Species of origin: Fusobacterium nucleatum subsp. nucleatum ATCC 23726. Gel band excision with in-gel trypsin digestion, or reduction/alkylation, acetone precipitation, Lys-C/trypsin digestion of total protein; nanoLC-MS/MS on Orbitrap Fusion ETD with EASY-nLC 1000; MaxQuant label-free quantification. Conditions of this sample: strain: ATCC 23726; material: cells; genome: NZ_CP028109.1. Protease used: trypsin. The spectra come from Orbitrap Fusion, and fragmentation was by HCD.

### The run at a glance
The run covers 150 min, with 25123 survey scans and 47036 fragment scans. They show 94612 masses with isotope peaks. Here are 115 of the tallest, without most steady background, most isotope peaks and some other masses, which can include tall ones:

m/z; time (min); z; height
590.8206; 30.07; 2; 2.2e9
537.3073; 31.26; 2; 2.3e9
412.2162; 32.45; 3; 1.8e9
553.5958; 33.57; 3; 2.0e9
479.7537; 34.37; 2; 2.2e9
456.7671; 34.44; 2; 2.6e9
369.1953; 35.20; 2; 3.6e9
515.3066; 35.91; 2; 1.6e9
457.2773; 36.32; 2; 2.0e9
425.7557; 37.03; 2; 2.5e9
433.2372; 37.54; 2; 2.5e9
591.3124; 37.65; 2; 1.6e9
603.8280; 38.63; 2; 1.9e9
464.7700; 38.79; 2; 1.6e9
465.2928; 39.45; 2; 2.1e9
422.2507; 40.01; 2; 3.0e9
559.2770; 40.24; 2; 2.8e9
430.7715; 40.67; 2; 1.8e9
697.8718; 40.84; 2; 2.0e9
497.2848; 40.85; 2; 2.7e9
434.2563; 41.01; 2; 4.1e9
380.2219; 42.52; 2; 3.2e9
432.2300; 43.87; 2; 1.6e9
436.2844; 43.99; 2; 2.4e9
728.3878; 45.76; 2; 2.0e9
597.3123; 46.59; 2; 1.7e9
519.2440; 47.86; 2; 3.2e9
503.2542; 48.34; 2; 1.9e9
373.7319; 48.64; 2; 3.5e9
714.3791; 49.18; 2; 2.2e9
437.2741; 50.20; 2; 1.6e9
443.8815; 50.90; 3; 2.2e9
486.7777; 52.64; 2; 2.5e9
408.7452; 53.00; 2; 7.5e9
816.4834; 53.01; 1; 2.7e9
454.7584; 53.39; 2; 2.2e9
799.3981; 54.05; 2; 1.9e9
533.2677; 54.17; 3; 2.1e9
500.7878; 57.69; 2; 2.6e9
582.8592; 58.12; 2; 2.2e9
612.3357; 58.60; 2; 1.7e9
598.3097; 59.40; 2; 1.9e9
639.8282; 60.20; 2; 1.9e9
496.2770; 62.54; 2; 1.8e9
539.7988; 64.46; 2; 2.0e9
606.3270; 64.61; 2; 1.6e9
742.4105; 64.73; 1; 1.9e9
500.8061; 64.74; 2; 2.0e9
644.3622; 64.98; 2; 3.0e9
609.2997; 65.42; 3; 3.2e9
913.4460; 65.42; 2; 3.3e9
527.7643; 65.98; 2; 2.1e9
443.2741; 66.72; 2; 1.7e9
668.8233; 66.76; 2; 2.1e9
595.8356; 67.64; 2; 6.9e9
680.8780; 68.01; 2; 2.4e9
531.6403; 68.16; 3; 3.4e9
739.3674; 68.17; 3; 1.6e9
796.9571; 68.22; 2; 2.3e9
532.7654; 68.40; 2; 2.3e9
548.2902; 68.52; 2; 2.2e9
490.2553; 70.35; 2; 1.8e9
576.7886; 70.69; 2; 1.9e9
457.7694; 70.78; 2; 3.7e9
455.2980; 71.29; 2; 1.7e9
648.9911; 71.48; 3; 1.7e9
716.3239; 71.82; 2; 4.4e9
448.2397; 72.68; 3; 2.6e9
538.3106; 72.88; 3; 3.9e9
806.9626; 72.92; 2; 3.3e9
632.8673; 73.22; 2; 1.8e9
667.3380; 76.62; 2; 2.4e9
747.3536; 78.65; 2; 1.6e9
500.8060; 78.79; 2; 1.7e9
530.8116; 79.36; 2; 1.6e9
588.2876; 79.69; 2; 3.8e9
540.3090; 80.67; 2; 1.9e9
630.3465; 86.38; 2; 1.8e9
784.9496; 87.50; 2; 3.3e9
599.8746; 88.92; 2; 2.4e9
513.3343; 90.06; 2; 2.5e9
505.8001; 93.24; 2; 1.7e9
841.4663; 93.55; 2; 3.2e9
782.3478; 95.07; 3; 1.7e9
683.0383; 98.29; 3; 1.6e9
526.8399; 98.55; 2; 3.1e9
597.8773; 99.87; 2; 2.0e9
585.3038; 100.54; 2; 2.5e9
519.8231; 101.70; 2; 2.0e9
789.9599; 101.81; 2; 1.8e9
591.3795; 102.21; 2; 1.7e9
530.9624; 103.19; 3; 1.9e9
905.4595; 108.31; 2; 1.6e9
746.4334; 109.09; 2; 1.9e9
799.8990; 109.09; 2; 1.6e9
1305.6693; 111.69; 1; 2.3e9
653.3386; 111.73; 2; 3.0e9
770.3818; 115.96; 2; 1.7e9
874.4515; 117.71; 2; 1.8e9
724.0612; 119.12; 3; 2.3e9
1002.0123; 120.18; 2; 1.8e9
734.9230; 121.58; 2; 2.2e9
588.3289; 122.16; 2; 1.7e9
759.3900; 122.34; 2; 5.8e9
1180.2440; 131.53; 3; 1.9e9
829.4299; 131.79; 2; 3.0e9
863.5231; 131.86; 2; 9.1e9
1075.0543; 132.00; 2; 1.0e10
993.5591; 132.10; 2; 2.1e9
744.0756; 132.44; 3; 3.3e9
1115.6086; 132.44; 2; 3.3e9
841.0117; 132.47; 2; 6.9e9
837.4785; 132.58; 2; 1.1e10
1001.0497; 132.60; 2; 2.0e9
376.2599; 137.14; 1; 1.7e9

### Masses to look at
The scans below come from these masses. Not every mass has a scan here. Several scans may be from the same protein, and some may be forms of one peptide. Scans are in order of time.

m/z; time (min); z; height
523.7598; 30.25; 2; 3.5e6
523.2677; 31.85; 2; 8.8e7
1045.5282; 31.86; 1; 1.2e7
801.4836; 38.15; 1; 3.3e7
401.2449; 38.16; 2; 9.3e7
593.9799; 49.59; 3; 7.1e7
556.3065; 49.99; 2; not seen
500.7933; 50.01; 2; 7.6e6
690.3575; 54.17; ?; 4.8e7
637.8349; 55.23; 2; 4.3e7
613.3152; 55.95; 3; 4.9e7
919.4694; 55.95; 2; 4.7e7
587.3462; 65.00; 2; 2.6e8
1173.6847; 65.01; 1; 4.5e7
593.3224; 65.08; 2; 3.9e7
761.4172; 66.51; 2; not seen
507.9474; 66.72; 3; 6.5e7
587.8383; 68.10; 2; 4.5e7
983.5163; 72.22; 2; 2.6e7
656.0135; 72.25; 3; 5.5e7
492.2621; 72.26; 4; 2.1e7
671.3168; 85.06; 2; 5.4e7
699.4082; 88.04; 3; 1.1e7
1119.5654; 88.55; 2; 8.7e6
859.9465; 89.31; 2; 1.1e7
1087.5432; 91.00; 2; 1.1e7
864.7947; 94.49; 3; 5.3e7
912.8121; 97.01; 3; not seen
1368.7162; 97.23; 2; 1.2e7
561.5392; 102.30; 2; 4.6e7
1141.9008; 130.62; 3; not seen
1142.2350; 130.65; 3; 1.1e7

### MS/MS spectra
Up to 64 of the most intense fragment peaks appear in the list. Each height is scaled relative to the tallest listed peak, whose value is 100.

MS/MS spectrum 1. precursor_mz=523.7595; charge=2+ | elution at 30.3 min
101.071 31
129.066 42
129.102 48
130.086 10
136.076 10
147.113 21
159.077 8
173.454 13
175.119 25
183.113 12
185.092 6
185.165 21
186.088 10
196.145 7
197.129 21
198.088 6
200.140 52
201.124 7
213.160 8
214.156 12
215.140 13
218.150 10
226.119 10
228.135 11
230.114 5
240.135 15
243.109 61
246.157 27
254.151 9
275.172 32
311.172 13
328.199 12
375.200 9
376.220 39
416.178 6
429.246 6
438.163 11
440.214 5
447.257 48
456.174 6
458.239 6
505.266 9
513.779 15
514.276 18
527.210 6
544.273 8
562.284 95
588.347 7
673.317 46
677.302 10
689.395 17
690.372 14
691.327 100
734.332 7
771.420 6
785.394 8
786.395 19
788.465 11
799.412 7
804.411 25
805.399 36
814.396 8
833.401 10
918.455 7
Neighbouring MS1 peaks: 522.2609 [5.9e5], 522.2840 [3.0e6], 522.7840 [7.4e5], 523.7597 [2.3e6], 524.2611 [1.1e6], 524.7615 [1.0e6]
Best candidate: GANIEN(deam)ATGAK (99%)
Peak assignments: 691.33 (y7), 562.28 (y6), 243.11 (b3), 200.14 (y2-H2O), 129.10 (y1-H2O), 447.26 (y5), 673.32 (y7-H2O), 129.07 (b2), 376.22 (y4), 275.17 (y3), 101.07 (a2), 804.41 (y8), 147.11 (y1), 786.40 (y8-H2O), 228.14 (int(NI)), 218.15 (y2), 130.09 (y1-NH3), 186.09 (int(AN)), 544.27 (y6-H2O), 159.08 (int(TG)), 201.12 (y2-NH3), 918.46 (y9), 429.25 (y5-H2O), 230.11 (int(ATG))

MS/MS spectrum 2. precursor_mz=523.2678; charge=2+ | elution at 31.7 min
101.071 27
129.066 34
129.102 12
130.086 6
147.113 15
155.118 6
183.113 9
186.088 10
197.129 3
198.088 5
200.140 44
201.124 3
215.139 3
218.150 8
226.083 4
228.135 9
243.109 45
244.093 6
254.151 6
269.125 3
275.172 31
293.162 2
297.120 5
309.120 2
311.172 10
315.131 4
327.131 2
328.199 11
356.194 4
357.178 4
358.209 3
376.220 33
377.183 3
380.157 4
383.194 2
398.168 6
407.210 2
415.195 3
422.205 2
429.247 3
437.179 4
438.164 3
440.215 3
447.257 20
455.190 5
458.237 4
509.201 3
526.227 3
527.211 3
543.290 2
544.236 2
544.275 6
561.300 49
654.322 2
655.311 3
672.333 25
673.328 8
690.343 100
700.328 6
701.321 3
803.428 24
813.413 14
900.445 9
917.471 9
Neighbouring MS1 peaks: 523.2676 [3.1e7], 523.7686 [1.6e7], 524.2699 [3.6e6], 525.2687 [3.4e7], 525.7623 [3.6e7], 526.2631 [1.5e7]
Relative to scan 1, this peptide measures about 0.98 Da lighter. The peaks in common include scan 1's b2, b3, y1, y2, y3, y4 and y5. Shifted by that mass: that scan's y6 to 561.30, y7 to 690.34, y8 to 803.43, y9 to 917.47.
Best candidate: GANIENATGAK (99%)
Peak assignments: 690.34 (y7), 561.30 (y6), 243.11 (b3), 200.14 (y2-H2O), 129.07 (b2), 376.22 (y4), 275.17 (y3), 101.07 (a2), 672.33 (y7-H2O), 803.43 (y8), 447.26 (y5), 147.11 (y1), 129.10 (y1-H2O), 328.20 (a4), 186.09 (int(AN)), 917.47 (y9), 228.14 (int(NI)), 900.45 (y9-NH3), 218.15 (y2), 244.09 (int(EN)), 544.28 (y6-NH3), 130.09 (y1-NH3), 297.12 (int(ENA-H2O)), 315.13 (int(ENA)), 226.08 (b3-NH3), 357.18 (int(NIE)), 356.19 (b4), 201.12 (y2-NH3), 358.21 (y4-H2O), 429.25 (y5-H2O), 543.29 (y6-H2O)

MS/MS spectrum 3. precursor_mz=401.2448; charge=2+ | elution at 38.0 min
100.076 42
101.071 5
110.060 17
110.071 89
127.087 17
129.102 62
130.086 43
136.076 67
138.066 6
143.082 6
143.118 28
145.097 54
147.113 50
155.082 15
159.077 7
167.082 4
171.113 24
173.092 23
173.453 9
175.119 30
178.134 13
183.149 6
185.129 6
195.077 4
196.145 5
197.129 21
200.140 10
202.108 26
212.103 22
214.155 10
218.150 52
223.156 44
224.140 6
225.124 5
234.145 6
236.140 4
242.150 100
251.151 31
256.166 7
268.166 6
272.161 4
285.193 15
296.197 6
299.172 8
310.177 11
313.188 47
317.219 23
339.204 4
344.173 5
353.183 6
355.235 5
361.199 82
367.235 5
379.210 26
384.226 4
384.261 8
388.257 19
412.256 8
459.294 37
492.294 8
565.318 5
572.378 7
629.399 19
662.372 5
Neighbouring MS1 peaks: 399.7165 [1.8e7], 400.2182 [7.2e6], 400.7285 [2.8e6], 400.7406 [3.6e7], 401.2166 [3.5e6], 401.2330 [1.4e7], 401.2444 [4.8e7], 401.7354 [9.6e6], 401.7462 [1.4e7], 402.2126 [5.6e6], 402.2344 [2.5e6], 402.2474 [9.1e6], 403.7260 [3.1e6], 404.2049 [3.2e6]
Best candidate: ATGIAAVAK (99%)
Peak assignments: 242.15 (int(GIA)), 129.10 (y1-H2O), 145.10 (a2), 218.15 (y2), 147.11 (y1), 313.19 (int(GIAA)), 130.09 (y1-NH3), 459.29 (y5), 317.22 (y3), 173.09 (b2), 212.10 (b3-H2O), 388.26 (y4), 629.40 (y7), 155.08 (b2-H2O), 200.14 (y2-H2O), 256.17 (int(IAA)), 572.38 (y6), 355.24 (int(IAAV)), 272.16 (int(TGI))

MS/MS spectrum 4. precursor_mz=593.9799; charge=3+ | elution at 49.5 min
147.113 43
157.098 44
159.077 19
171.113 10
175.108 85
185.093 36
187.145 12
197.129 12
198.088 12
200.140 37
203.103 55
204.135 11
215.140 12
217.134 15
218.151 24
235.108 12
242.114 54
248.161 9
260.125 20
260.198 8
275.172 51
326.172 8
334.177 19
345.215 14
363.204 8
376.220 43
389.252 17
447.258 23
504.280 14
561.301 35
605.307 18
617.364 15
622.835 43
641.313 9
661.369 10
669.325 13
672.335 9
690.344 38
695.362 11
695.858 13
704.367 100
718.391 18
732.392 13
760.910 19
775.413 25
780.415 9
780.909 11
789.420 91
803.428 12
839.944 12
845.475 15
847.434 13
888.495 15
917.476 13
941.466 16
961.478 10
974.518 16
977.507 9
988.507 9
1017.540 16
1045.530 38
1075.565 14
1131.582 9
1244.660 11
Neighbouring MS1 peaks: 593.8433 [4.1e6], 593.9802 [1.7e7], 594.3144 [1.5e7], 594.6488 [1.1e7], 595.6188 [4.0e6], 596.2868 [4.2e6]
Compared with scan 2, the neutral mass is about 734.40 Da heavier. Shared peaks include that scan's y2, y3, y4, y5, y6, y7, y8 and y9. Shifted by that mass: scan 2's b3 to 977.51 (b10 here).
Best candidate: TTGIYGK(me)GANIENATGAK (90%)
Peak assignments: 704.37 (y14²⁺), 789.42 (y16²⁺), 175.11 (a2), 203.10 (b2), 242.11 (b3-H2O), 275.17 (y3), 376.22 (y4), 147.11 (y1), 622.84 (y13²⁺), 690.34 (y7), 1045.53 (y11), 200.14 (y2-H2O), 185.09 (b2-H2O), 561.30 (y6), 218.15 (y2), 447.26 (y5), 260.13 (b3), 334.18 (int(GIY)), 159.08 (int(TG)), 760.91 (y15²⁺), 695.86 (y14-NH3²⁺), 917.48 (y9), 803.43 (y8), 839.94 (y17²⁺), 780.91 (y16-NH3²⁺), 695.36 (y14-H2O²⁺), 1244.66 (y13), 171.11 (int(GI)), 780.42 (y16-H2O²⁺), 988.51 (y10), 672.34 (y7-H2O), 977.51 (b10), 363.20 (int(YGK(me)))

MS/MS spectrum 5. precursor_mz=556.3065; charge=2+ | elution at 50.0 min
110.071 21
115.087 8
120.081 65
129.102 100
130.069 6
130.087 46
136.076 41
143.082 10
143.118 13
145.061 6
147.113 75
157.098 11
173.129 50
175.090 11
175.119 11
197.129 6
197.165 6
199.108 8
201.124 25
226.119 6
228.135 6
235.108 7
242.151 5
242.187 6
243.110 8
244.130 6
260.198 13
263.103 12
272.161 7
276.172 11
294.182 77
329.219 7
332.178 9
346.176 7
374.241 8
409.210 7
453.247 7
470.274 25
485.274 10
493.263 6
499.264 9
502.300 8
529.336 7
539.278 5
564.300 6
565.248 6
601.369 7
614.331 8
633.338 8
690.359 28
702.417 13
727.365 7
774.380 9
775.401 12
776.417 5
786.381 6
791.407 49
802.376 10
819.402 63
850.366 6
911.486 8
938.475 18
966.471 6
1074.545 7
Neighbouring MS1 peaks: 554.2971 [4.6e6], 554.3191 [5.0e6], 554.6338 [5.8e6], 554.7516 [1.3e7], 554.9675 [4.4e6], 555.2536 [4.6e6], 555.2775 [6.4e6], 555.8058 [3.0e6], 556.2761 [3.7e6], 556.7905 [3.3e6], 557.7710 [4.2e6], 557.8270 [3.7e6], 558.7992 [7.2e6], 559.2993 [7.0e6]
Best candidate: TVALYASGTTK (99%)
Peak assignments: 129.10 (y1-H2O), 147.11 (y1), 173.13 (a2), 130.09 (y1-NH3), 136.08 (immonium Y), 201.12 (b2), 911.49 (y9), 727.37 (y7), 272.16 (b3), 493.26 (y5), 564.30 (y6)
Another precursor seems to contribute: MAGQHGNATVTVQNLK, 3+, precursor 556.96. Ions: 260.20 (y2), 374.24 (y3), 502.30 (y4), 601.37 (y5), 702.42 (y6)

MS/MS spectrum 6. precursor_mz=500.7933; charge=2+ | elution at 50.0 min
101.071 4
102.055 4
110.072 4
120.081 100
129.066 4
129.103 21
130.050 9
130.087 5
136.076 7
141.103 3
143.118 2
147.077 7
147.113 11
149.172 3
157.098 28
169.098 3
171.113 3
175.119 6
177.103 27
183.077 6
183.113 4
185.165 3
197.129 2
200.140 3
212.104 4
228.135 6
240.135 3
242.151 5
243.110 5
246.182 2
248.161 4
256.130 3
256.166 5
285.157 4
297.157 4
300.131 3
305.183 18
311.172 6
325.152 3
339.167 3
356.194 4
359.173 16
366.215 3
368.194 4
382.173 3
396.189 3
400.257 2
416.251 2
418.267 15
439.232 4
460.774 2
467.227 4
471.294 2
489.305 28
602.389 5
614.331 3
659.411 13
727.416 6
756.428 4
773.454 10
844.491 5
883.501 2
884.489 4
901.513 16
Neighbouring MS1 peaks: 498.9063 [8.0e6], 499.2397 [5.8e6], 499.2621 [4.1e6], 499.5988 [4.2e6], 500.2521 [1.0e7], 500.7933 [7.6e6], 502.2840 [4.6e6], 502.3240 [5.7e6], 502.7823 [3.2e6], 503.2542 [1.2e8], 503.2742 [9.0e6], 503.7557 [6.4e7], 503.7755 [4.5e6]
Best candidate: VGANGIALGTK (99%)
Peak assignments: 489.31 (y5), 157.10 (b2), 129.10 (a2), 305.18 (y3), 901.51 (y10), 418.27 (y4), 659.41 (y7), 147.11 (y1), 773.45 (y8), 228.14 (b3), 130.09 (y1-NH3), 602.39 (y6), 243.11 (int(GAN)), 242.15 (int(GIA)), 844.49 (y9), 248.16 (y2), 884.49 (y10-NH3), 756.43 (y8-NH3), 285.16 (int(NGI)), 356.19 (int(ANGI)), 101.07 (int(GA-CO)), 129.07 (int(GA)), 325.15 (b4-NH3), 300.13 (int(GANG)), 382.17 (b5-NH3), 200.14 (a3), 171.11 (int(GI)), 471.29 (y5-H2O), 883.50 (y10-H2O), 143.12 (int(GI-CO)), 400.26 (y4-H2O)

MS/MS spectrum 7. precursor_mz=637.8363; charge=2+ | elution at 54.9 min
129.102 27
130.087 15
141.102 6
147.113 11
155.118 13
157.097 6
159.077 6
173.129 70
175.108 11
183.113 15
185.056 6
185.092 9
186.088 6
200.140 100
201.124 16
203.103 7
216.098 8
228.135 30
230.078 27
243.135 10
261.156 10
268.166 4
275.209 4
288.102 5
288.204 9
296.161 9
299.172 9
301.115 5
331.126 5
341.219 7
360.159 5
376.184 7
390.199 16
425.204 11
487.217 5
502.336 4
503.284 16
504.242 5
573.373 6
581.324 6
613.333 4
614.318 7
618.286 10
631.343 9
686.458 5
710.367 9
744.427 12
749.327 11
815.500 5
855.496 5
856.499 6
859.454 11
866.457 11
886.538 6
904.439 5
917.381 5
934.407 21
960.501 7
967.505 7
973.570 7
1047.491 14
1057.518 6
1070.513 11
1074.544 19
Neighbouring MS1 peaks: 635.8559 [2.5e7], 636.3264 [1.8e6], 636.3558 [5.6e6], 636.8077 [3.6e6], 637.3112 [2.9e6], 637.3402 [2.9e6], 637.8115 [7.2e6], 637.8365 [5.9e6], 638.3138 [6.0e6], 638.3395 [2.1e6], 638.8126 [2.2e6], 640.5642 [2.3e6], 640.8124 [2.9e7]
Best candidate: TVNTDIQLGGEK (99%)
Peak assignments: 173.13 (a2), 129.10 (y1-H2O), 1074.54 (y10), 503.28 (y5), 390.20 (y4), 201.12 (b2), 183.11 (b2-H2O), 130.09 (y1-NH3), 744.43 (y7), 147.11 (y1), 859.45 (y8), 299.17 (int(QLG)), 631.34 (y6), 960.50 (y9), 614.32 (y6-NH3), 1057.52 (y10-NH3), 331.13 (int(NTD)), 613.33 (y6-H2O)
Another precursor seems to contribute: NILGQMNQDNK, 2+, precursor 637.81. Ions: 228.14 (b2), 261.16 (y2), 341.22 (b3), 376.18 (y3), 504.24 (y4), 618.29 (y5), 749.33 (y6), 934.41 (y8), 1047.49 (y9)

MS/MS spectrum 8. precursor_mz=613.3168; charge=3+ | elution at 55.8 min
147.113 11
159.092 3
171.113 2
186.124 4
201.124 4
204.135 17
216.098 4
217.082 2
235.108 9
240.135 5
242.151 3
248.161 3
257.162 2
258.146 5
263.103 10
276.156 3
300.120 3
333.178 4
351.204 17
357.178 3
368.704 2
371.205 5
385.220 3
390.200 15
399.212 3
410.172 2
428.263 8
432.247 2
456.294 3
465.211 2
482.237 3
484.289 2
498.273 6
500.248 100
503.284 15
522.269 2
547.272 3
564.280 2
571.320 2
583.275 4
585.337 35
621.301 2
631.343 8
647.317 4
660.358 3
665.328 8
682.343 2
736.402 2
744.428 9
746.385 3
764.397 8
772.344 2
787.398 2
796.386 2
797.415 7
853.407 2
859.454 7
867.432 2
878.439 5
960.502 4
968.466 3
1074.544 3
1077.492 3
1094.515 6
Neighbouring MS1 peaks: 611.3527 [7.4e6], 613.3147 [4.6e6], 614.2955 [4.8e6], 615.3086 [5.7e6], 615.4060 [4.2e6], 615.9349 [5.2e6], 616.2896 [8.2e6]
Compared with scan 7, the neutral mass is about 563.27 Da heavier. Shared peaks include that scan's y1, y4, y5, y6, y7, y8, y9 and y10. Shifted by that mass: scan 7's b2 to 764.40 (b7 here).
Best candidate: SGYNK(me)TVNTDIQLGGEK (85%); alternatively anything else (15%)
Peak assignments: 503.28 (y5), 390.20 (y4), 147.11 (y1), 744.43 (y7), 665.33 (b6), 631.34 (y6), 764.40 (b7), 859.45 (y8), 1094.52 (b10), 258.15 (y2-H2O), 878.44 (b8), 960.50 (y9), 647.32 (b6-H2O), 333.18 (y3), 1077.49 (b10-NH3), 276.16 (y2), 746.39 (b7-H2O), 1074.54 (y10), 357.18 (int(DIQ)), 564.28 (b5), 736.40 (a7)

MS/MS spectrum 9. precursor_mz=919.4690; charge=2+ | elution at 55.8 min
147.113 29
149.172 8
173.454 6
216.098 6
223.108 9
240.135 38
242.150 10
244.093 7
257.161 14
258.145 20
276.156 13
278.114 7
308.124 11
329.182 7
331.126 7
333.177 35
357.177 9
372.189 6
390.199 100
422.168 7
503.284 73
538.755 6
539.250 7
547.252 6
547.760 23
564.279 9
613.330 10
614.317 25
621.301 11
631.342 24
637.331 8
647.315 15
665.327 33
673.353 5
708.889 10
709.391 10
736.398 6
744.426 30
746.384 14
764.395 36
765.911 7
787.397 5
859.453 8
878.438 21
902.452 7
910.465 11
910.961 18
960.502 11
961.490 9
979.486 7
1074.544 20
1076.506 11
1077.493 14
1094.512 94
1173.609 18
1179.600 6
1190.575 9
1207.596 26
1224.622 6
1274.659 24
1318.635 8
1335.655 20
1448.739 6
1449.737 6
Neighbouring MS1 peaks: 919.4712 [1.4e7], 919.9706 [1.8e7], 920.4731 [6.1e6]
Same neutral mass as scan 8, in a different charge state and at about the same time. Shared peaks include scan 8's y3, y4, y5, y6, y7, y8, y9 and y10.
Best candidate: SGYNK(me)TVNTDIQLGGEK (90%)
Peak assignments: 390.20 (y4), 1094.51 (b10), 503.28 (y5), 764.40 (b7), 333.18 (y3), 665.33 (b6), 744.43 (y7), 147.11 (y1), 1207.60 (b11), 614.32 (y6-NH3), 631.34 (y6), 1274.66 (y12), 547.76 (b10²⁺), 878.44 (b8), 1074.54 (y10), 1335.66 (b12), 258.15 (y2-H2O), 910.96 (parent-NH3²⁺), 1173.61 (y11), 647.32 (b6-H2O), 1077.49 (b10-NH3), 746.38 (b7-H2O), 257.16 (int(NK(me))), 276.16 (y2), 960.50 (y9), 308.12 (b3), 1076.51 (b10-H2O), 910.47 (parent-H2O²⁺), 613.33 (y6-H2O), 709.39 (y13²⁺ 13C), 242.15 (int(IQ)), 708.89 (y13²⁺), 564.28 (b5), 357.18 (int(DIQ)), 1190.58 (b11-NH3), 1318.64 (b12-NH3), 859.45 (y8), 637.33 (a6), 539.25 (b10-NH3²⁺), 979.49 (b9), 422.17 (b4), 244.09 (int(GGE)), 765.91 (y14²⁺), 278.11 (int(YN)), 331.13 (int(NTD)), 1179.60 (a11), 547.25 (b5-NH3), 538.76 (b10-H2O²⁺), 372.19 (y4-H2O), 736.40 (a7), 1449.74 (b13 13C), 216.10 (int(NT)), 1448.74 (b13)

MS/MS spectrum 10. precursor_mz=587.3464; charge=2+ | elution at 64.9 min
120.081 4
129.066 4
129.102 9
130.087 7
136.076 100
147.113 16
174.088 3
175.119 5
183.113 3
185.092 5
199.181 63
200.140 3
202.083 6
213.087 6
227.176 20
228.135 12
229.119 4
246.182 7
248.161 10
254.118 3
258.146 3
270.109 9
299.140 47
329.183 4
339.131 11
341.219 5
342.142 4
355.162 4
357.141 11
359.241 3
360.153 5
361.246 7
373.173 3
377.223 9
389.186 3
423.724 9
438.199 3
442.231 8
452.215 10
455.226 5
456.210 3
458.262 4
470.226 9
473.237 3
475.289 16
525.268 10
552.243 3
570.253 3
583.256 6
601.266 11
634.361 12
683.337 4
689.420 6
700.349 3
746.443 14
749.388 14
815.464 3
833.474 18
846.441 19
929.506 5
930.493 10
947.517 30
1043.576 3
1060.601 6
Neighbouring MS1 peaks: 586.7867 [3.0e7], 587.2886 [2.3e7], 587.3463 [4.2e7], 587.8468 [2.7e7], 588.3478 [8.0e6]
Best candidate: ILNSGTLNLTK (99%)
Peak assignments: 199.18 (a2), 947.52 (y9), 227.18 (b2), 833.47 (y8), 147.11 (y1), 475.29 (y4), 746.44 (y7), 248.16 (y2), 930.49 (y9-NH3), 129.10 (y1-H2O), 361.25 (y3), 130.09 (y1-NH3), 1060.60 (y10), 689.42 (y6), 929.51 (y9-H2O), 341.22 (b3), 360.15 (int(NSGT)), 458.26 (y4-NH3), 329.18 (int(TLN)), 815.46 (y8-H2O), 1043.58 (y10-NH3)
Another precursor seems to contribute: YYPDGSIMVK, 2+, precursor 586.79. Ions: 246.18 (y2), 377.22 (y3), 634.36 (y6), 749.39 (y7), 846.44 (y8)

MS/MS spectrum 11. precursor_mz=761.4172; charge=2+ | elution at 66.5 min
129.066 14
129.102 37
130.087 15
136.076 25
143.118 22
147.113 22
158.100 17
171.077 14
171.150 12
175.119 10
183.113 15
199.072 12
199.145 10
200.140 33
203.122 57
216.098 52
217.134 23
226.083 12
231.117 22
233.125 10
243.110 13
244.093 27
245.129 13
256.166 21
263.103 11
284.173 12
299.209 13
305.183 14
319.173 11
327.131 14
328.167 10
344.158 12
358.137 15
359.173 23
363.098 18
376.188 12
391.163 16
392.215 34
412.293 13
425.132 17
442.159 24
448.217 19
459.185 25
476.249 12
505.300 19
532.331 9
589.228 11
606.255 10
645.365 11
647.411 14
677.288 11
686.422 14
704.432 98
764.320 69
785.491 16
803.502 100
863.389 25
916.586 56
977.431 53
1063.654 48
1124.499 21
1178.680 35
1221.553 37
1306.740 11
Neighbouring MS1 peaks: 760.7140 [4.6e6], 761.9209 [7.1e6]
Best candidate: TNQDFIVGK(me)ISGTK (90%)
Peak assignments: 803.50 (y8), 704.43 (y7), 916.59 (y9), 216.10 (b2), 1063.65 (y10), 129.10 (y1-H2O), 1178.68 (y11), 392.22 (y4), 200.14 (int(GK(me))), 244.09 (int(QD)), 459.19 (b4), 442.16 (b4-NH3), 147.11 (y1), 505.30 (y5), 391.16 (int(QDF)), 785.49 (y8-H2O), 130.09 (y1-NH3), 358.14 (int(NQD)), 647.41 (y6), 327.13 (b3-NH3), 305.18 (y3), 686.42 (y7-H2O), 243.11 (int(NQ)), 299.21 (int(VGK(me))), 412.29 (int(IVGK(me))), 376.19 (int(DFI)), 199.07 (b2-NH3), 344.16 (b3), 263.10 (int(DF)), 645.37 (y12-NH3²⁺), 1306.74 (y12), 589.23 (b5-NH3), 606.26 (b5), 532.33 (y10²⁺)

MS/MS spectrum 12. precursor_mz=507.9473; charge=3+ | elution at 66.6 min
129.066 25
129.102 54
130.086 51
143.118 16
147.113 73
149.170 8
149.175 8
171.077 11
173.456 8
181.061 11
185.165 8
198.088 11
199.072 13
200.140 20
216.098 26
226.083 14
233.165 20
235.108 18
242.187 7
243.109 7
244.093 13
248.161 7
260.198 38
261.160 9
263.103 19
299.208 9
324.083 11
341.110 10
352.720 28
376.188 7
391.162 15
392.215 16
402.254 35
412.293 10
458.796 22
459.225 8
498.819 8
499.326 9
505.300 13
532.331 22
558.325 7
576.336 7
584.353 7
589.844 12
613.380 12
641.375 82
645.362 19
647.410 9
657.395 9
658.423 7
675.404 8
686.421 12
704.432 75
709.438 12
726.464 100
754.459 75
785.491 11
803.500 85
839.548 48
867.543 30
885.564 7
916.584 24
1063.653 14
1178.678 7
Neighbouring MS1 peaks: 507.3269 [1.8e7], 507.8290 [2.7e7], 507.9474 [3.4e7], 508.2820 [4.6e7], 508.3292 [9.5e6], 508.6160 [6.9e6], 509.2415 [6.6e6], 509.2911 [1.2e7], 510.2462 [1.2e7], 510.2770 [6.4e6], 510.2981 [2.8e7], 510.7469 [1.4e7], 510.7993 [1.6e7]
Same neutral mass as scan 11, in a different charge state and at about the same time. The peaks in common include that scan's y5, y6, y7, y8, y9, y10, y10²⁺ and y11.
Best candidate: TNQDFIVGK(me)ISGTK (90%)
Peak assignments: 803.50 (y8), 704.43 (y7), 147.11 (y1), 129.10 (y1-H2O), 130.09 (y1-NH3), 402.25 (y8²⁺), 352.72 (y7²⁺), 216.10 (b2), 916.58 (y9), 532.33 (y10²⁺), 458.80 (y9²⁺), 233.17 (int(FI-CO)), 200.14 (int(GK(me))), 645.36 (y12-NH3²⁺), 263.10 (int(DF)), 235.11 (int(DF-CO)), 392.22 (y4), 391.16 (int(QDF)), 1063.65 (y10), 199.07 (b2-NH3), 505.30 (y5), 244.09 (int(QD)), 686.42 (y7-H2O), 589.84 (y11²⁺), 785.49 (y8-H2O), 198.09 (b2-H2O), 412.29 (int(IVGK(me))), 299.21 (int(VGK(me))), 647.41 (y6), 261.16 (int(FI)), 1178.68 (y11), 376.19 (int(DFI)), 243.11 (int(NQ)), 248.16 (y2)

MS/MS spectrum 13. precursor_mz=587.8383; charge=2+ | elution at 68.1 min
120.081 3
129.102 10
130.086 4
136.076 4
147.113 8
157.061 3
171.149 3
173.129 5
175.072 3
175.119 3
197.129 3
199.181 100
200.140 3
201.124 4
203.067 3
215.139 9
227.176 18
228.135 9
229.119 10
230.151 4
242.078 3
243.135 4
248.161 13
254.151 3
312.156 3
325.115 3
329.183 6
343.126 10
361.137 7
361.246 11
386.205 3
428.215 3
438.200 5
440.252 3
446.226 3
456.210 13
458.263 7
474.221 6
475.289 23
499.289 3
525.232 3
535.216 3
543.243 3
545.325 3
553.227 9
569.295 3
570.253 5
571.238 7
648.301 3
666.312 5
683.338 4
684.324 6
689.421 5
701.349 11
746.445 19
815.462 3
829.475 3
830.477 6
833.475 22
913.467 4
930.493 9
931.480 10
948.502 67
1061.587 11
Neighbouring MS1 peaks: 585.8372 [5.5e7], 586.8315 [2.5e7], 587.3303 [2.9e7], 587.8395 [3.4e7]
Against scan 10, the neutral mass is about 0.98 Da heavier. Recurring here: that scan's b2, y1, y2, y3, y4, y6, y7 and y8. Shifted by that mass: scan 10's y9 to 948.50, y10 to 1061.59.
Best candidate: ILN(deam)SGTLNLTK (99%)
Peak assignments: 199.18 (a2), 948.50 (y9), 475.29 (y4), 833.48 (y8), 746.45 (y7), 227.18 (b2), 248.16 (y2), 361.25 (y3), 1061.59 (y10), 129.10 (y1-H2O), 229.12 (int(LN(deam))), 931.48 (y9-NH3), 930.49 (y9-H2O), 215.14 (int(TL)), 228.14 (int(LN)), 147.11 (y1), 361.14 (int(N(deam)SGT)), 458.26 (y4-NH3), 329.18 (int(TLN)), 689.42 (y6), 201.12 (int(LN(deam)-CO)), 130.09 (y1-NH3), 230.15 (y2-H2O), 386.21 (int(GTLN)), 203.07 (int(N(deam)S)), 175.07 (int(N(deam)S-CO)), 815.46 (y8-H2O), 569.30 (b6-H2O), 200.14 (int(LN-CO)), 197.13 (int(TL-H2O))

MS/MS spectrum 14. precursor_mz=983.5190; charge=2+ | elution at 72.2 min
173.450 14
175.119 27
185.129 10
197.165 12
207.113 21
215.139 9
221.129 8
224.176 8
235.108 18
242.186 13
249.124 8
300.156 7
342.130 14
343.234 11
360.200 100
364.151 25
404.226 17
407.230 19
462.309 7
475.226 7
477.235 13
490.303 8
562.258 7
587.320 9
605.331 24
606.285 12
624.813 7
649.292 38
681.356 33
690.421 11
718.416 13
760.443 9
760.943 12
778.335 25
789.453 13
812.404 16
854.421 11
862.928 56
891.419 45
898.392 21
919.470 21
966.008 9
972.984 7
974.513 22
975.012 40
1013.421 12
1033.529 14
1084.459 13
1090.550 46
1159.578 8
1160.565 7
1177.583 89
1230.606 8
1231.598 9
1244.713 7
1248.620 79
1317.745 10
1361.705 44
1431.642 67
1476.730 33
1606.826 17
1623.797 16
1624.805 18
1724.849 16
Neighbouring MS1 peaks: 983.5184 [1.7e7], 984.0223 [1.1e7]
Best candidate: KLTFDLASGK(me)LESSDANR (90%)
Peak assignments: 360.20 (y3), 1177.58 (y11), 1248.62 (y12), 862.93 (y16²⁺), 1090.55 (y10), 891.42 (y8), 1361.71 (y13), 975.01 (parent-NH3²⁺), 649.29 (y6), 1476.73 (y14), 681.36 (y13²⁺), 175.12 (y1), 364.15 (int(TFD)), 778.34 (y7), 605.33 (b5), 974.51 (parent-H2O²⁺), 919.47 (y17²⁺), 1624.81 (y15 13C), 1606.83 (b15), 1623.80 (y15), 812.40 (y15²⁺), 1724.85 (y16), 1033.53 (y9), 242.19 (b2), 477.24 (int(LTFD)), 789.45 (b7), 718.42 (b6), 854.42 (y16-NH3²⁺), 343.23 (b3), 690.42 (a6), 185.13 (int(LA)), 1317.75 (b12), 1231.60 (y12-NH3), 215.14 (int(LT)), 587.32 (b5-H2O), 490.30 (b4), 221.13 (int(TF-CO)), 224.18 (b2-H2O), 249.12 (int(TF)), 1159.58 (y11-H2O), 1230.61 (y12-H2O), 300.16 (int(DLA)), 562.26 (y5), 1160.57 (y11-NH3), 462.31 (a4), 624.81 (y12²⁺), 475.23 (y4)

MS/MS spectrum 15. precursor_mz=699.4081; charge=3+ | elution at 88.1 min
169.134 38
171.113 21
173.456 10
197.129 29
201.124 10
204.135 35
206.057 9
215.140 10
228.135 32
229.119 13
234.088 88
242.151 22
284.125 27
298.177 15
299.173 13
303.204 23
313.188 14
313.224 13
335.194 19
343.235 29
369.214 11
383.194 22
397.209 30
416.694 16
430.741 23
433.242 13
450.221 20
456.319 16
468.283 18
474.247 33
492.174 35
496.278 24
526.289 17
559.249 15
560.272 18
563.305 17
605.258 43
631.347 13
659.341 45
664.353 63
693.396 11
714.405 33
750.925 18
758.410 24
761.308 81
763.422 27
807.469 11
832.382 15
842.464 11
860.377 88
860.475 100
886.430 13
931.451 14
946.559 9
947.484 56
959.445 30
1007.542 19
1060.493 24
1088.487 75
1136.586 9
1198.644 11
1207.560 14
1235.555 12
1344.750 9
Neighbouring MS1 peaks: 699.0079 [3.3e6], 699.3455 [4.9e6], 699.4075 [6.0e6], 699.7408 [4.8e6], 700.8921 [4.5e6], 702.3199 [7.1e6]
Best candidate: GIGIAALGVNGNISK(me)TDVVVGK (30%); alternatively GIGIAALGVNGNISKTD(me)VVVGK (5%); alternatively anything else (65%)
Peak assignments (top candidate): 204.14 (y2), 228.14 (b3), 303.20 (y3), 171.11 (b2), 750.93 (y15²⁺), 807.47 (y16²⁺), 1344.75 (y13), 946.56 (y9)

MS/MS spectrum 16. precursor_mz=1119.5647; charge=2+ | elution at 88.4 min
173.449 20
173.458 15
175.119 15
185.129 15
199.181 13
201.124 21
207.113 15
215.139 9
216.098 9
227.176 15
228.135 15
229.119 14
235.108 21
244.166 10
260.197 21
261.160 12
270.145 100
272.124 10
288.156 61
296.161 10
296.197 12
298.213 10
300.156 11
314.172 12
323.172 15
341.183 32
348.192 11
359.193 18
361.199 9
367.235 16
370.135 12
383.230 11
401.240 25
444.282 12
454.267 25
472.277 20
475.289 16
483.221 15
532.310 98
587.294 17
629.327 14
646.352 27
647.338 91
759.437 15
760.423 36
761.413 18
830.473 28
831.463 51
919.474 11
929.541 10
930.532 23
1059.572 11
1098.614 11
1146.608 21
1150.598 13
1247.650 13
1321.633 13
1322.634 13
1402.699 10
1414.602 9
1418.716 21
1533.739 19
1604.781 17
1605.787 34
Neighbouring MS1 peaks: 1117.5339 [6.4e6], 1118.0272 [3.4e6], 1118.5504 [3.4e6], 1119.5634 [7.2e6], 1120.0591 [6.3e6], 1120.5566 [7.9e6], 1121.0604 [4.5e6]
Best candidate: SSILAYADGNTSEVALNGGGTLK (90%)
Peak assignments: 270.15 (b3-H2O), 532.31 (y6), 288.16 (b3), 830.47 (y9), 646.35 (y7), 401.24 (b4), 454.27 (b5-H2O), 260.20 (y2), 472.28 (b5), 475.29 (y5), 759.44 (y8), 629.33 (y7-NH3), 444.28 (a5), 348.19 (int(LAY)), 383.23 (b4-H2O), 300.16 (int(EVA)), 298.21 (int(ILA)), 929.54 (y10), 216.10 (int(GGT))

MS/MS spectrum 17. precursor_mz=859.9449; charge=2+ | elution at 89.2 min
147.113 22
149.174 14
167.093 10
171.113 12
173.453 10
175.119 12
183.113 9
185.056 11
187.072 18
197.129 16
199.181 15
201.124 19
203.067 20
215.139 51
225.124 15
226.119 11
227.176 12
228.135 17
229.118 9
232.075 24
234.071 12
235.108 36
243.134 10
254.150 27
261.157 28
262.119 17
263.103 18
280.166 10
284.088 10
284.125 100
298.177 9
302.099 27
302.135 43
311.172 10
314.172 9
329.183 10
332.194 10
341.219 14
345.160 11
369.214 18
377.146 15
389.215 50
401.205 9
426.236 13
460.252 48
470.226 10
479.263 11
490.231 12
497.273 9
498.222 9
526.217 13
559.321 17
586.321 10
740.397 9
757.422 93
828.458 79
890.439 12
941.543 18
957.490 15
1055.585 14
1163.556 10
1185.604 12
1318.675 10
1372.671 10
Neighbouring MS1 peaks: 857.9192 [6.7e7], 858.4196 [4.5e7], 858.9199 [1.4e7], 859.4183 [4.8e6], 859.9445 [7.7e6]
Best candidate: DSVVDFNIAPTVAGANK with an M+1 precursor (99%)
Peak assignments: 284.13 (b3-H2O), 757.42 (y8), 828.46 (y9), 389.22 (y4), 460.25 (y5), 302.14 (b3), 235.11 (int(DF-CO)), 261.16 (y2), 147.11 (y1), 203.07 (b2), 201.12 (int(TV)), 941.54 (y10), 369.21 (int(APTV)), 263.10 (int(DF)), 228.14 (int(NI)), 262.12 (int(FN)), 559.32 (y6), 377.15 (int(DFN)), 1055.59 (y11), 426.24 (int(PTVAG)), 171.11 (int(VA)), 490.23 (int(DFNI)), 185.06 (b2-H2O), 329.18 (int(TVAG)), 280.17 (int(PTV-H2O)), 332.19 (y3), 498.22 (b5-H2O), 401.21 (b4), 183.11 (int(TV-H2O)), 497.27 (int(PTVAGA)), 314.17 (int(VVD)), 298.18 (int(PTV)), 740.40 (y8-NH3)

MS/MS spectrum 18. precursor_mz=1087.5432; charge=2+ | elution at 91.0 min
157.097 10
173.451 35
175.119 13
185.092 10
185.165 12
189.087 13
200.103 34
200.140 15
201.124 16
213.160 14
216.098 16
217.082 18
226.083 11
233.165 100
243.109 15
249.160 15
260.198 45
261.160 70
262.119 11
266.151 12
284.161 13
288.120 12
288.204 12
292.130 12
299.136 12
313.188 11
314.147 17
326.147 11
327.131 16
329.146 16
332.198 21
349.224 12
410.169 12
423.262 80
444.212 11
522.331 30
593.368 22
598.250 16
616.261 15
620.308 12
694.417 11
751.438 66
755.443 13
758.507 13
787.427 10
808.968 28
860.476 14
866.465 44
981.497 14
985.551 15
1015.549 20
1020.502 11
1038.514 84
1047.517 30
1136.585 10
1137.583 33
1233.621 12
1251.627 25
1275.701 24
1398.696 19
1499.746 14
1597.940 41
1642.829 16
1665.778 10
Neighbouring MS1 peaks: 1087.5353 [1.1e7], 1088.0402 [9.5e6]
Best candidate: FIAQNTTFNVGDN(deam)GTAVYLK (99%)
Peak assignments: 233.17 (a2), 1038.51 (y10), 423.26 (y3), 261.16 (b2), 751.44 (y7), 260.20 (y2), 866.47 (y8), 200.10 (int(AQ)), 1137.58 (y11), 522.33 (y4), 1251.63 (y12), 593.37 (y5), 332.20 (b3), 1398.70 (y13), 314.15 (int(AQN)), 216.10 (int(NT)), 243.11 (int(QN)), 1499.75 (y14), 981.50 (y9), 1233.62 (y12-H2O), 313.19 (int(IAQ)), 694.42 (y6), 1020.50 (y10-H2O), 262.12 (int(FN)), 1136.59 (b10), 157.10 (int(VG))

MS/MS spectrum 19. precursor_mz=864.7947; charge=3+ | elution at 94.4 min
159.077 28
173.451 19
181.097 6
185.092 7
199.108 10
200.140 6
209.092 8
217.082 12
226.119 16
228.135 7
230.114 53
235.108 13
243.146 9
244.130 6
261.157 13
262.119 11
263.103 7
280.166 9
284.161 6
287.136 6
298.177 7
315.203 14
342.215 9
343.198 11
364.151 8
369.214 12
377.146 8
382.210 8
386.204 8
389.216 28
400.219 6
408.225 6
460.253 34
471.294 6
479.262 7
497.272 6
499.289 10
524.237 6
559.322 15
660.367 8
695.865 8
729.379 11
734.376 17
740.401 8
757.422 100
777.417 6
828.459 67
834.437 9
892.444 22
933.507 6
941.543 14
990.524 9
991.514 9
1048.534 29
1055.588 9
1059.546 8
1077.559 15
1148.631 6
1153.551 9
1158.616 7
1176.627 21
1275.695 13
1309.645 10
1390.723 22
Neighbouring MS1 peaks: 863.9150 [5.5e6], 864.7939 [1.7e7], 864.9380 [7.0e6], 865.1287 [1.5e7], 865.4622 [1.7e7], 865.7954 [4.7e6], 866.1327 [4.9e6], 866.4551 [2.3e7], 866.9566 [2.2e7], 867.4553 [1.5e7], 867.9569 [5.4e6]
Best candidate: TGAIGVYAK(me)DSVVDFNIAPTVAGANK (75%); alternatively TGAIGVYAKD(me)SVVDFNIAPTVAGANK (10%); alternatively anything else (15%)
Peak assignments (top candidate): 757.42 (y8), 828.46 (y9), 230.11 (b3), 460.25 (y5), 159.08 (b2), 389.22 (y4), 1390.72 (b14), 1176.63 (b12), 559.32 (y6), 1077.56 (b11), 315.20 (a4), 941.54 (y10), 1275.70 (b13), 261.16 (y2), 235.11 (int(YA)), 369.21 (int(APTV)), 343.20 (b4), 262.12 (int(FN)), 499.29 (b6), 199.11 (int(PT)), 1055.59 (y11), 990.52 (b10), 280.17 (y6²⁺), 243.15 (y2-H2O), 695.87 (b14²⁺), 382.21 (b5-H2O), 660.37 (y7), 1059.55 (b11-H2O), 377.15 (int(DFN)), 740.40 (y8-NH3), 228.14 (int(NI)), 298.18 (int(PTV)), 263.10 (int(DF)), 1158.62 (b12-H2O), 497.27 (int(PTVAGA)), 181.10 (int(PT-H2O)), 400.22 (b5), 1148.63 (a12), 471.29 (a6), 200.14 (int(NI-CO)), 244.13 (y2-NH3)

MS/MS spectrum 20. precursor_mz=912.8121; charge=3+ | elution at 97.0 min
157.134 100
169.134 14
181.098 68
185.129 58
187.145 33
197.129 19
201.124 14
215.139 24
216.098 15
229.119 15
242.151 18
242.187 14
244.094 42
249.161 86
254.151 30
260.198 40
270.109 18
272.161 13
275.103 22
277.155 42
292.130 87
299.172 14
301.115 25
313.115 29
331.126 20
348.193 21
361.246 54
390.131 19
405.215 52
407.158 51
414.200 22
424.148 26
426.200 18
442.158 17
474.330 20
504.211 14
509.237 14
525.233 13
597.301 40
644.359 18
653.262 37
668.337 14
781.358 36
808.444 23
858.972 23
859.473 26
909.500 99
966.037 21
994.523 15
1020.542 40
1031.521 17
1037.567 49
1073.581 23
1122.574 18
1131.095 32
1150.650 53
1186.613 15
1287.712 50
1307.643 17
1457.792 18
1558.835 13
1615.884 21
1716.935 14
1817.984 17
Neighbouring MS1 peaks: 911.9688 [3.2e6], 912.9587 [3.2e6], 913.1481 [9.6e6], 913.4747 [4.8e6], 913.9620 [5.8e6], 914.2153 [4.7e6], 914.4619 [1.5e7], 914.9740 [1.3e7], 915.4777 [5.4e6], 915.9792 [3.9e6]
Best candidate: AIYQDGGTITTGTGLHIQGSGSFLTLK (99%)
Peak assignments: 157.13 (a2), 909.50 (y9), 292.13 (int(YQ)), 249.16 (int(IY-CO)), 185.13 (b2), 361.25 (y3), 1150.65 (y11), 405.22 (int(IYQ)), 407.16 (int(YQD)), 1287.71 (y12), 1037.57 (y10), 277.16 (int(IY)), 244.09 (int(QD)), 1020.54 (y10-NH3), 260.20 (y2), 187.15 (int(TI-CO)), 1131.10 (y23²⁺), 254.15 (int(GTI-H2O)), 859.47 (y17²⁺ 13C), 301.12 (int(QDG)), 215.14 (int(TI)), 1073.58 (y22²⁺), 808.44 (y16²⁺), 858.97 (y17²⁺), 348.19 (b3), 1615.88 (y16), 966.04 (y19²⁺), 474.33 (y4), 331.13 (int(DGGT)), 197.13 (int(TI-H2O)), 1122.57 (y23-NH3²⁺), 644.36 (y12²⁺), 242.15 (int(IQ)), 1817.98 (y18), 1186.61 (y24-NH3²⁺), 216.10 (int(GGT)), 1716.94 (y17), 242.19 (y2-H2O), 299.17 (int(IQG)), 272.16 (int(GTI))

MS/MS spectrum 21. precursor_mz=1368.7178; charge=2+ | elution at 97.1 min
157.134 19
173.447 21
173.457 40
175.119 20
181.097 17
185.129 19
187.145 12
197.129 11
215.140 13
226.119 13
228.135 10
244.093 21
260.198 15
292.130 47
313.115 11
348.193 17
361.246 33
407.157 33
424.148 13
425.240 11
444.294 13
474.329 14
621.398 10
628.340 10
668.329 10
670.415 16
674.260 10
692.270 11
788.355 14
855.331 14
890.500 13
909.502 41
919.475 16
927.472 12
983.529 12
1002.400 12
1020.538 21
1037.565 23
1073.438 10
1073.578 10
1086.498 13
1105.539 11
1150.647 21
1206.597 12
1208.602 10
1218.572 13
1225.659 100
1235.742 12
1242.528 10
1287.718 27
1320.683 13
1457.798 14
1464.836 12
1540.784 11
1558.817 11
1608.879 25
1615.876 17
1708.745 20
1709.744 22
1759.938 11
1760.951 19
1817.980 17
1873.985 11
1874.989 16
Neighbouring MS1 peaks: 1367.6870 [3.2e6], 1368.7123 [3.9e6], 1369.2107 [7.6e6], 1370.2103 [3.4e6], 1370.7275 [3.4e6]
The same neutral mass as scan 20, in a different charge state and at about the same time. The peaks in common include that scan's y4, y9, y10, y11, y12, y16, y18 and y22²⁺.
Best candidate: AIYQDGGTITTGTGLHIQGSGSFLTLK (99%)
Peak assignments: 292.13 (int(GSF)), 909.50 (y9), 361.25 (y3), 407.16 (int(YQD)), 1287.72 (y12), 1037.57 (y10), 1150.65 (y11), 1020.54 (y10-NH3), 157.13 (a2), 185.13 (b2), 348.19 (b3), 1817.98 (y18), 1615.88 (y16), 260.20 (y2), 474.33 (y4), 788.36 (b8-H2O), 621.40 (y5), 1073.58 (y22²⁺)

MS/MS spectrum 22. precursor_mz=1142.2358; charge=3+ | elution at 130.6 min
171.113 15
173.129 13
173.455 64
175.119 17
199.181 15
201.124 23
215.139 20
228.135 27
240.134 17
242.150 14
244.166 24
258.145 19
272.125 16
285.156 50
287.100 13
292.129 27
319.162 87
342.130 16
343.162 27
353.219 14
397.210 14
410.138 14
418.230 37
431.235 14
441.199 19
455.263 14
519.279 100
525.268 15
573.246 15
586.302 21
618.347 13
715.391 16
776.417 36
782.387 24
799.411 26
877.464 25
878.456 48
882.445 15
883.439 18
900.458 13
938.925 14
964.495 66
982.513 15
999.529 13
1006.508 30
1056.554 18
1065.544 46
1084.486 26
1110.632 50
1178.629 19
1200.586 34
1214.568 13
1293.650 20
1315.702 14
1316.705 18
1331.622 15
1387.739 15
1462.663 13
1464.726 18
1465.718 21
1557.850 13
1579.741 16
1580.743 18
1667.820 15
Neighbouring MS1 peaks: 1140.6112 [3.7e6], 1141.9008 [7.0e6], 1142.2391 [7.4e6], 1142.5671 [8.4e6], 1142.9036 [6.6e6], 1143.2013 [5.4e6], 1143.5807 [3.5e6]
Best candidate: LINNMNVTVGVDAIGAYVDGNDLTSTGTVTVGDK with an M+1 precursor (80%); alternatively LINNMNVTVGVDAIGAYVDGN(deam)DLTSTGTVTVGDK (5%); alternatively anything else (15%)
Peak assignments (top candidate): 519.28 (y5), 319.16 (y3), 964.50 (y10), 1065.54 (y11), 418.23 (y4), 776.42 (y8), 228.14 (int(IN)), 343.16 (int(NDL)), 292.13 (int(GAY)), 799.41 (b7), 877.46 (y9), 782.39 (b7-NH3), 201.12 (int(VT)), 586.30 (b5), 1465.72 (y15 13C), 215.14 (int(LT)), 1293.65 (y13), 1178.63 (y12), 258.15 (int(TVG)), 1580.74 (y16 13C), 1464.73 (y15), 883.44 (b8-NH3), 1056.55 (b10), 240.13 (int(TVG-H2O)), 1579.74 (y16), 272.13 (int(GVD)), 882.45 (b8-H2O), 171.11 (int(IG)), 199.18 (a2), 982.51 (b9-NH3), 455.26 (b4), 242.15 (int(AIG)), 287.10 (int(DGN)), 618.35 (y6), 173.13 (int(VT-CO)), 900.46 (b8), 999.53 (b9)

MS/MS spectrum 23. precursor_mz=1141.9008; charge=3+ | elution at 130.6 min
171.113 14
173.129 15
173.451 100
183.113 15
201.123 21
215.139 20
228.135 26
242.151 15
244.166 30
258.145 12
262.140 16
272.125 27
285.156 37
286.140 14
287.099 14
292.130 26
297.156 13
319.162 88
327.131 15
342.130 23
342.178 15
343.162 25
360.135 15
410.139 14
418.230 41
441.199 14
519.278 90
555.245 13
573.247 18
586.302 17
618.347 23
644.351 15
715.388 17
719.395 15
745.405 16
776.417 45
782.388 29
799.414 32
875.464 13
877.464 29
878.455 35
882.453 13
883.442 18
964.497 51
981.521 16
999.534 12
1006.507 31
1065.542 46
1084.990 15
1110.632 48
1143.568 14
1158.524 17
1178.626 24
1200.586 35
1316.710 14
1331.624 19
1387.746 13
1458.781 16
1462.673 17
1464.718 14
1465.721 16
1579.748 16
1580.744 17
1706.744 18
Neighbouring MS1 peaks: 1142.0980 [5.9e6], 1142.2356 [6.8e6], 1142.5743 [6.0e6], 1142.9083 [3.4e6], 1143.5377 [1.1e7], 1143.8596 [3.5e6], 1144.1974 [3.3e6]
Best candidate: LINNMNVTVGVDAIGAYVDGNDLTSTGTVTVGDK (90%)
Peak assignments: 519.28 (y5), 319.16 (y3), 964.50 (y10), 1065.54 (y11), 776.42 (y8), 418.23 (y4), 799.41 (b7), 877.46 (y9), 782.39 (b7-NH3), 272.13 (int(GVD)), 228.14 (int(IN)), 292.13 (int(GAY)), 343.16 (int(NDL)), 1178.63 (y12), 618.35 (y6), 201.12 (int(VT)), 215.14 (int(LT)), 883.44 (b8-NH3), 586.30 (b5), 1580.74 (y16 13C), 981.52 (b9-H2O), 1579.75 (y16), 1465.72 (y15 13C), 262.14 (y2), 719.40 (y7), 183.11 (int(VT-H2O)), 342.18 (int(INN)), 242.15 (int(AIG)), 173.13 (int(VT-CO)), 360.14 (int(NNM)), 1464.72 (y15), 287.10 (int(DGN)), 171.11 (int(IG)), 286.14 (int(VDA)), 882.45 (b8-H2O), 258.15 (int(TVG)), 999.53 (b9)

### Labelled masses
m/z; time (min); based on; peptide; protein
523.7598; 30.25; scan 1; GANIEN(deam)ATGAK; Outer membrane autotransporter barrel domain protein (D5REK4)
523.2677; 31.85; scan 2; GANIENATGAK; Outer membrane autotransporter barrel domain protein (D5REK4)
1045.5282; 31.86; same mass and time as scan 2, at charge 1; GANIENATGAK; Outer membrane autotransporter barrel domain protein (D5REK4)
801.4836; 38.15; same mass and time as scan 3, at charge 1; ATGIAAVAK; Outer membrane autotransporter barrel domain protein (D5REK4)
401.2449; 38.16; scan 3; ATGIAAVAK; Outer membrane autotransporter barrel domain protein (D5REK4)
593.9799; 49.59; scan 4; TTGIYGK(me)GANIENATGAK; Outer membrane autotransporter barrel domain protein (D5REK4)
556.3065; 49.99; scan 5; TVALYASGTTK; Outer membrane autotransporter barrel domain protein (D5REK4)
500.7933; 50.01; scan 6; VGANGIALGTK; Outer membrane autotransporter barrel domain protein (D5REK4)
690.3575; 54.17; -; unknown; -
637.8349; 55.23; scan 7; TVNTDIQLGGEK; Outer membrane autotransporter barrel domain protein (D5REK4)
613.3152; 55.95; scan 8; SGYNK(me)TVNTDIQLGGEK; Outer membrane autotransporter barrel domain protein (D5REK4)
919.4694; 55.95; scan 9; SGYNK(me)TVNTDIQLGGEK; Outer membrane autotransporter barrel domain protein (D5REK4)
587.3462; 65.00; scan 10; ILNSGTLNLTK; Outer membrane autotransporter barrel domain protein (D5REK4)
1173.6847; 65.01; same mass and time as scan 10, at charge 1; ILNSGTLNLTK; Outer membrane autotransporter barrel domain protein (D5REK4)
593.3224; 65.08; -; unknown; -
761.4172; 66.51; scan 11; TNQDFIVGK(me)ISGTK; Outer membrane autotransporter barrel domain protein (D5REK4)
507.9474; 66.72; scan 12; TNQDFIVGK(me)ISGTK; Outer membrane autotransporter barrel domain protein (D5REK4)
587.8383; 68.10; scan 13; ILN(deam)SGTLNLTK; Outer membrane autotransporter barrel domain protein (D5REK4)
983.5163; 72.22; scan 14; KLTFDLASGK(me)LESSDANR; Outer membrane autotransporter barrel domain protein (D5REK4)
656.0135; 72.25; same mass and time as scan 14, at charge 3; KLTFDLASGK(me)LESSDANR; Outer membrane autotransporter barrel domain protein (D5REK4)
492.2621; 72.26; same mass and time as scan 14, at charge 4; KLTFDLASGK(me)LESSDANR; Outer membrane autotransporter barrel domain protein (D5REK4)
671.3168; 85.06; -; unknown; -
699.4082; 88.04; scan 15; GIGIAALGVNGNISK(me)TDVVVGK (only a guess); Outer membrane autotransporter barrel domain protein (D5REK4), if the peptide is right
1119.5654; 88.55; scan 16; SSILAYADGNTSEVALNGGGTLK; Outer membrane autotransporter barrel domain protein (D5REK4)
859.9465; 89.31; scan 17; DSVVDFNIAPTVAGANK with an M+1 precursor; Outer membrane autotransporter barrel domain protein (D5REK4)
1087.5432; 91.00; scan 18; FIAQNTTFNVGDN(deam)GTAVYLK; Outer membrane autotransporter barrel domain protein (D5REK4)
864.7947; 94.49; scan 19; TGAIGVYAK(me)DSVVDFNIAPTVAGANK (site uncertain); Outer membrane autotransporter barrel domain protein (D5REK4)
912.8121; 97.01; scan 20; AIYQDGGTITTGTGLHIQGSGSFLTLK; Outer membrane autotransporter barrel domain protein (D5REK4)
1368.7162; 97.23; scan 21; AIYQDGGTITTGTGLHIQGSGSFLTLK; Outer membrane autotransporter barrel domain protein (D5REK4)
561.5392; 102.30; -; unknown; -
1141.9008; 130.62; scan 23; LINNMNVTVGVDAIGAYVDGNDLTSTGTVTVGDK; Outer membrane autotransporter barrel domain protein (D5REK4)
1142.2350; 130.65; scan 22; LINNMNVTVGVDAIGAYVDGNDLTSTGTVTVGDK with an M+1 precursor (uncertain); Outer membrane autotransporter barrel domain protein (D5REK4)

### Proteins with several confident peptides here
- Scans 1, 2, 3, 4, 5, 6, 7, 8, 9, 10, 11, 12, 13, 14, 16, 17, 18, 19, 20, 21, 22 and 23: 16 peptides of Outer membrane autotransporter barrel domain protein (HMPREF0397_1639, D5REK4). These scans cover residues 1811-1858, 1906-1922, 1960-1979, 2002-2028, 2076-2084, 2108-2125, 2171-2184, 2276-2327 and 2626-2659 of its 3461 residues. Scan 15 may belong here too.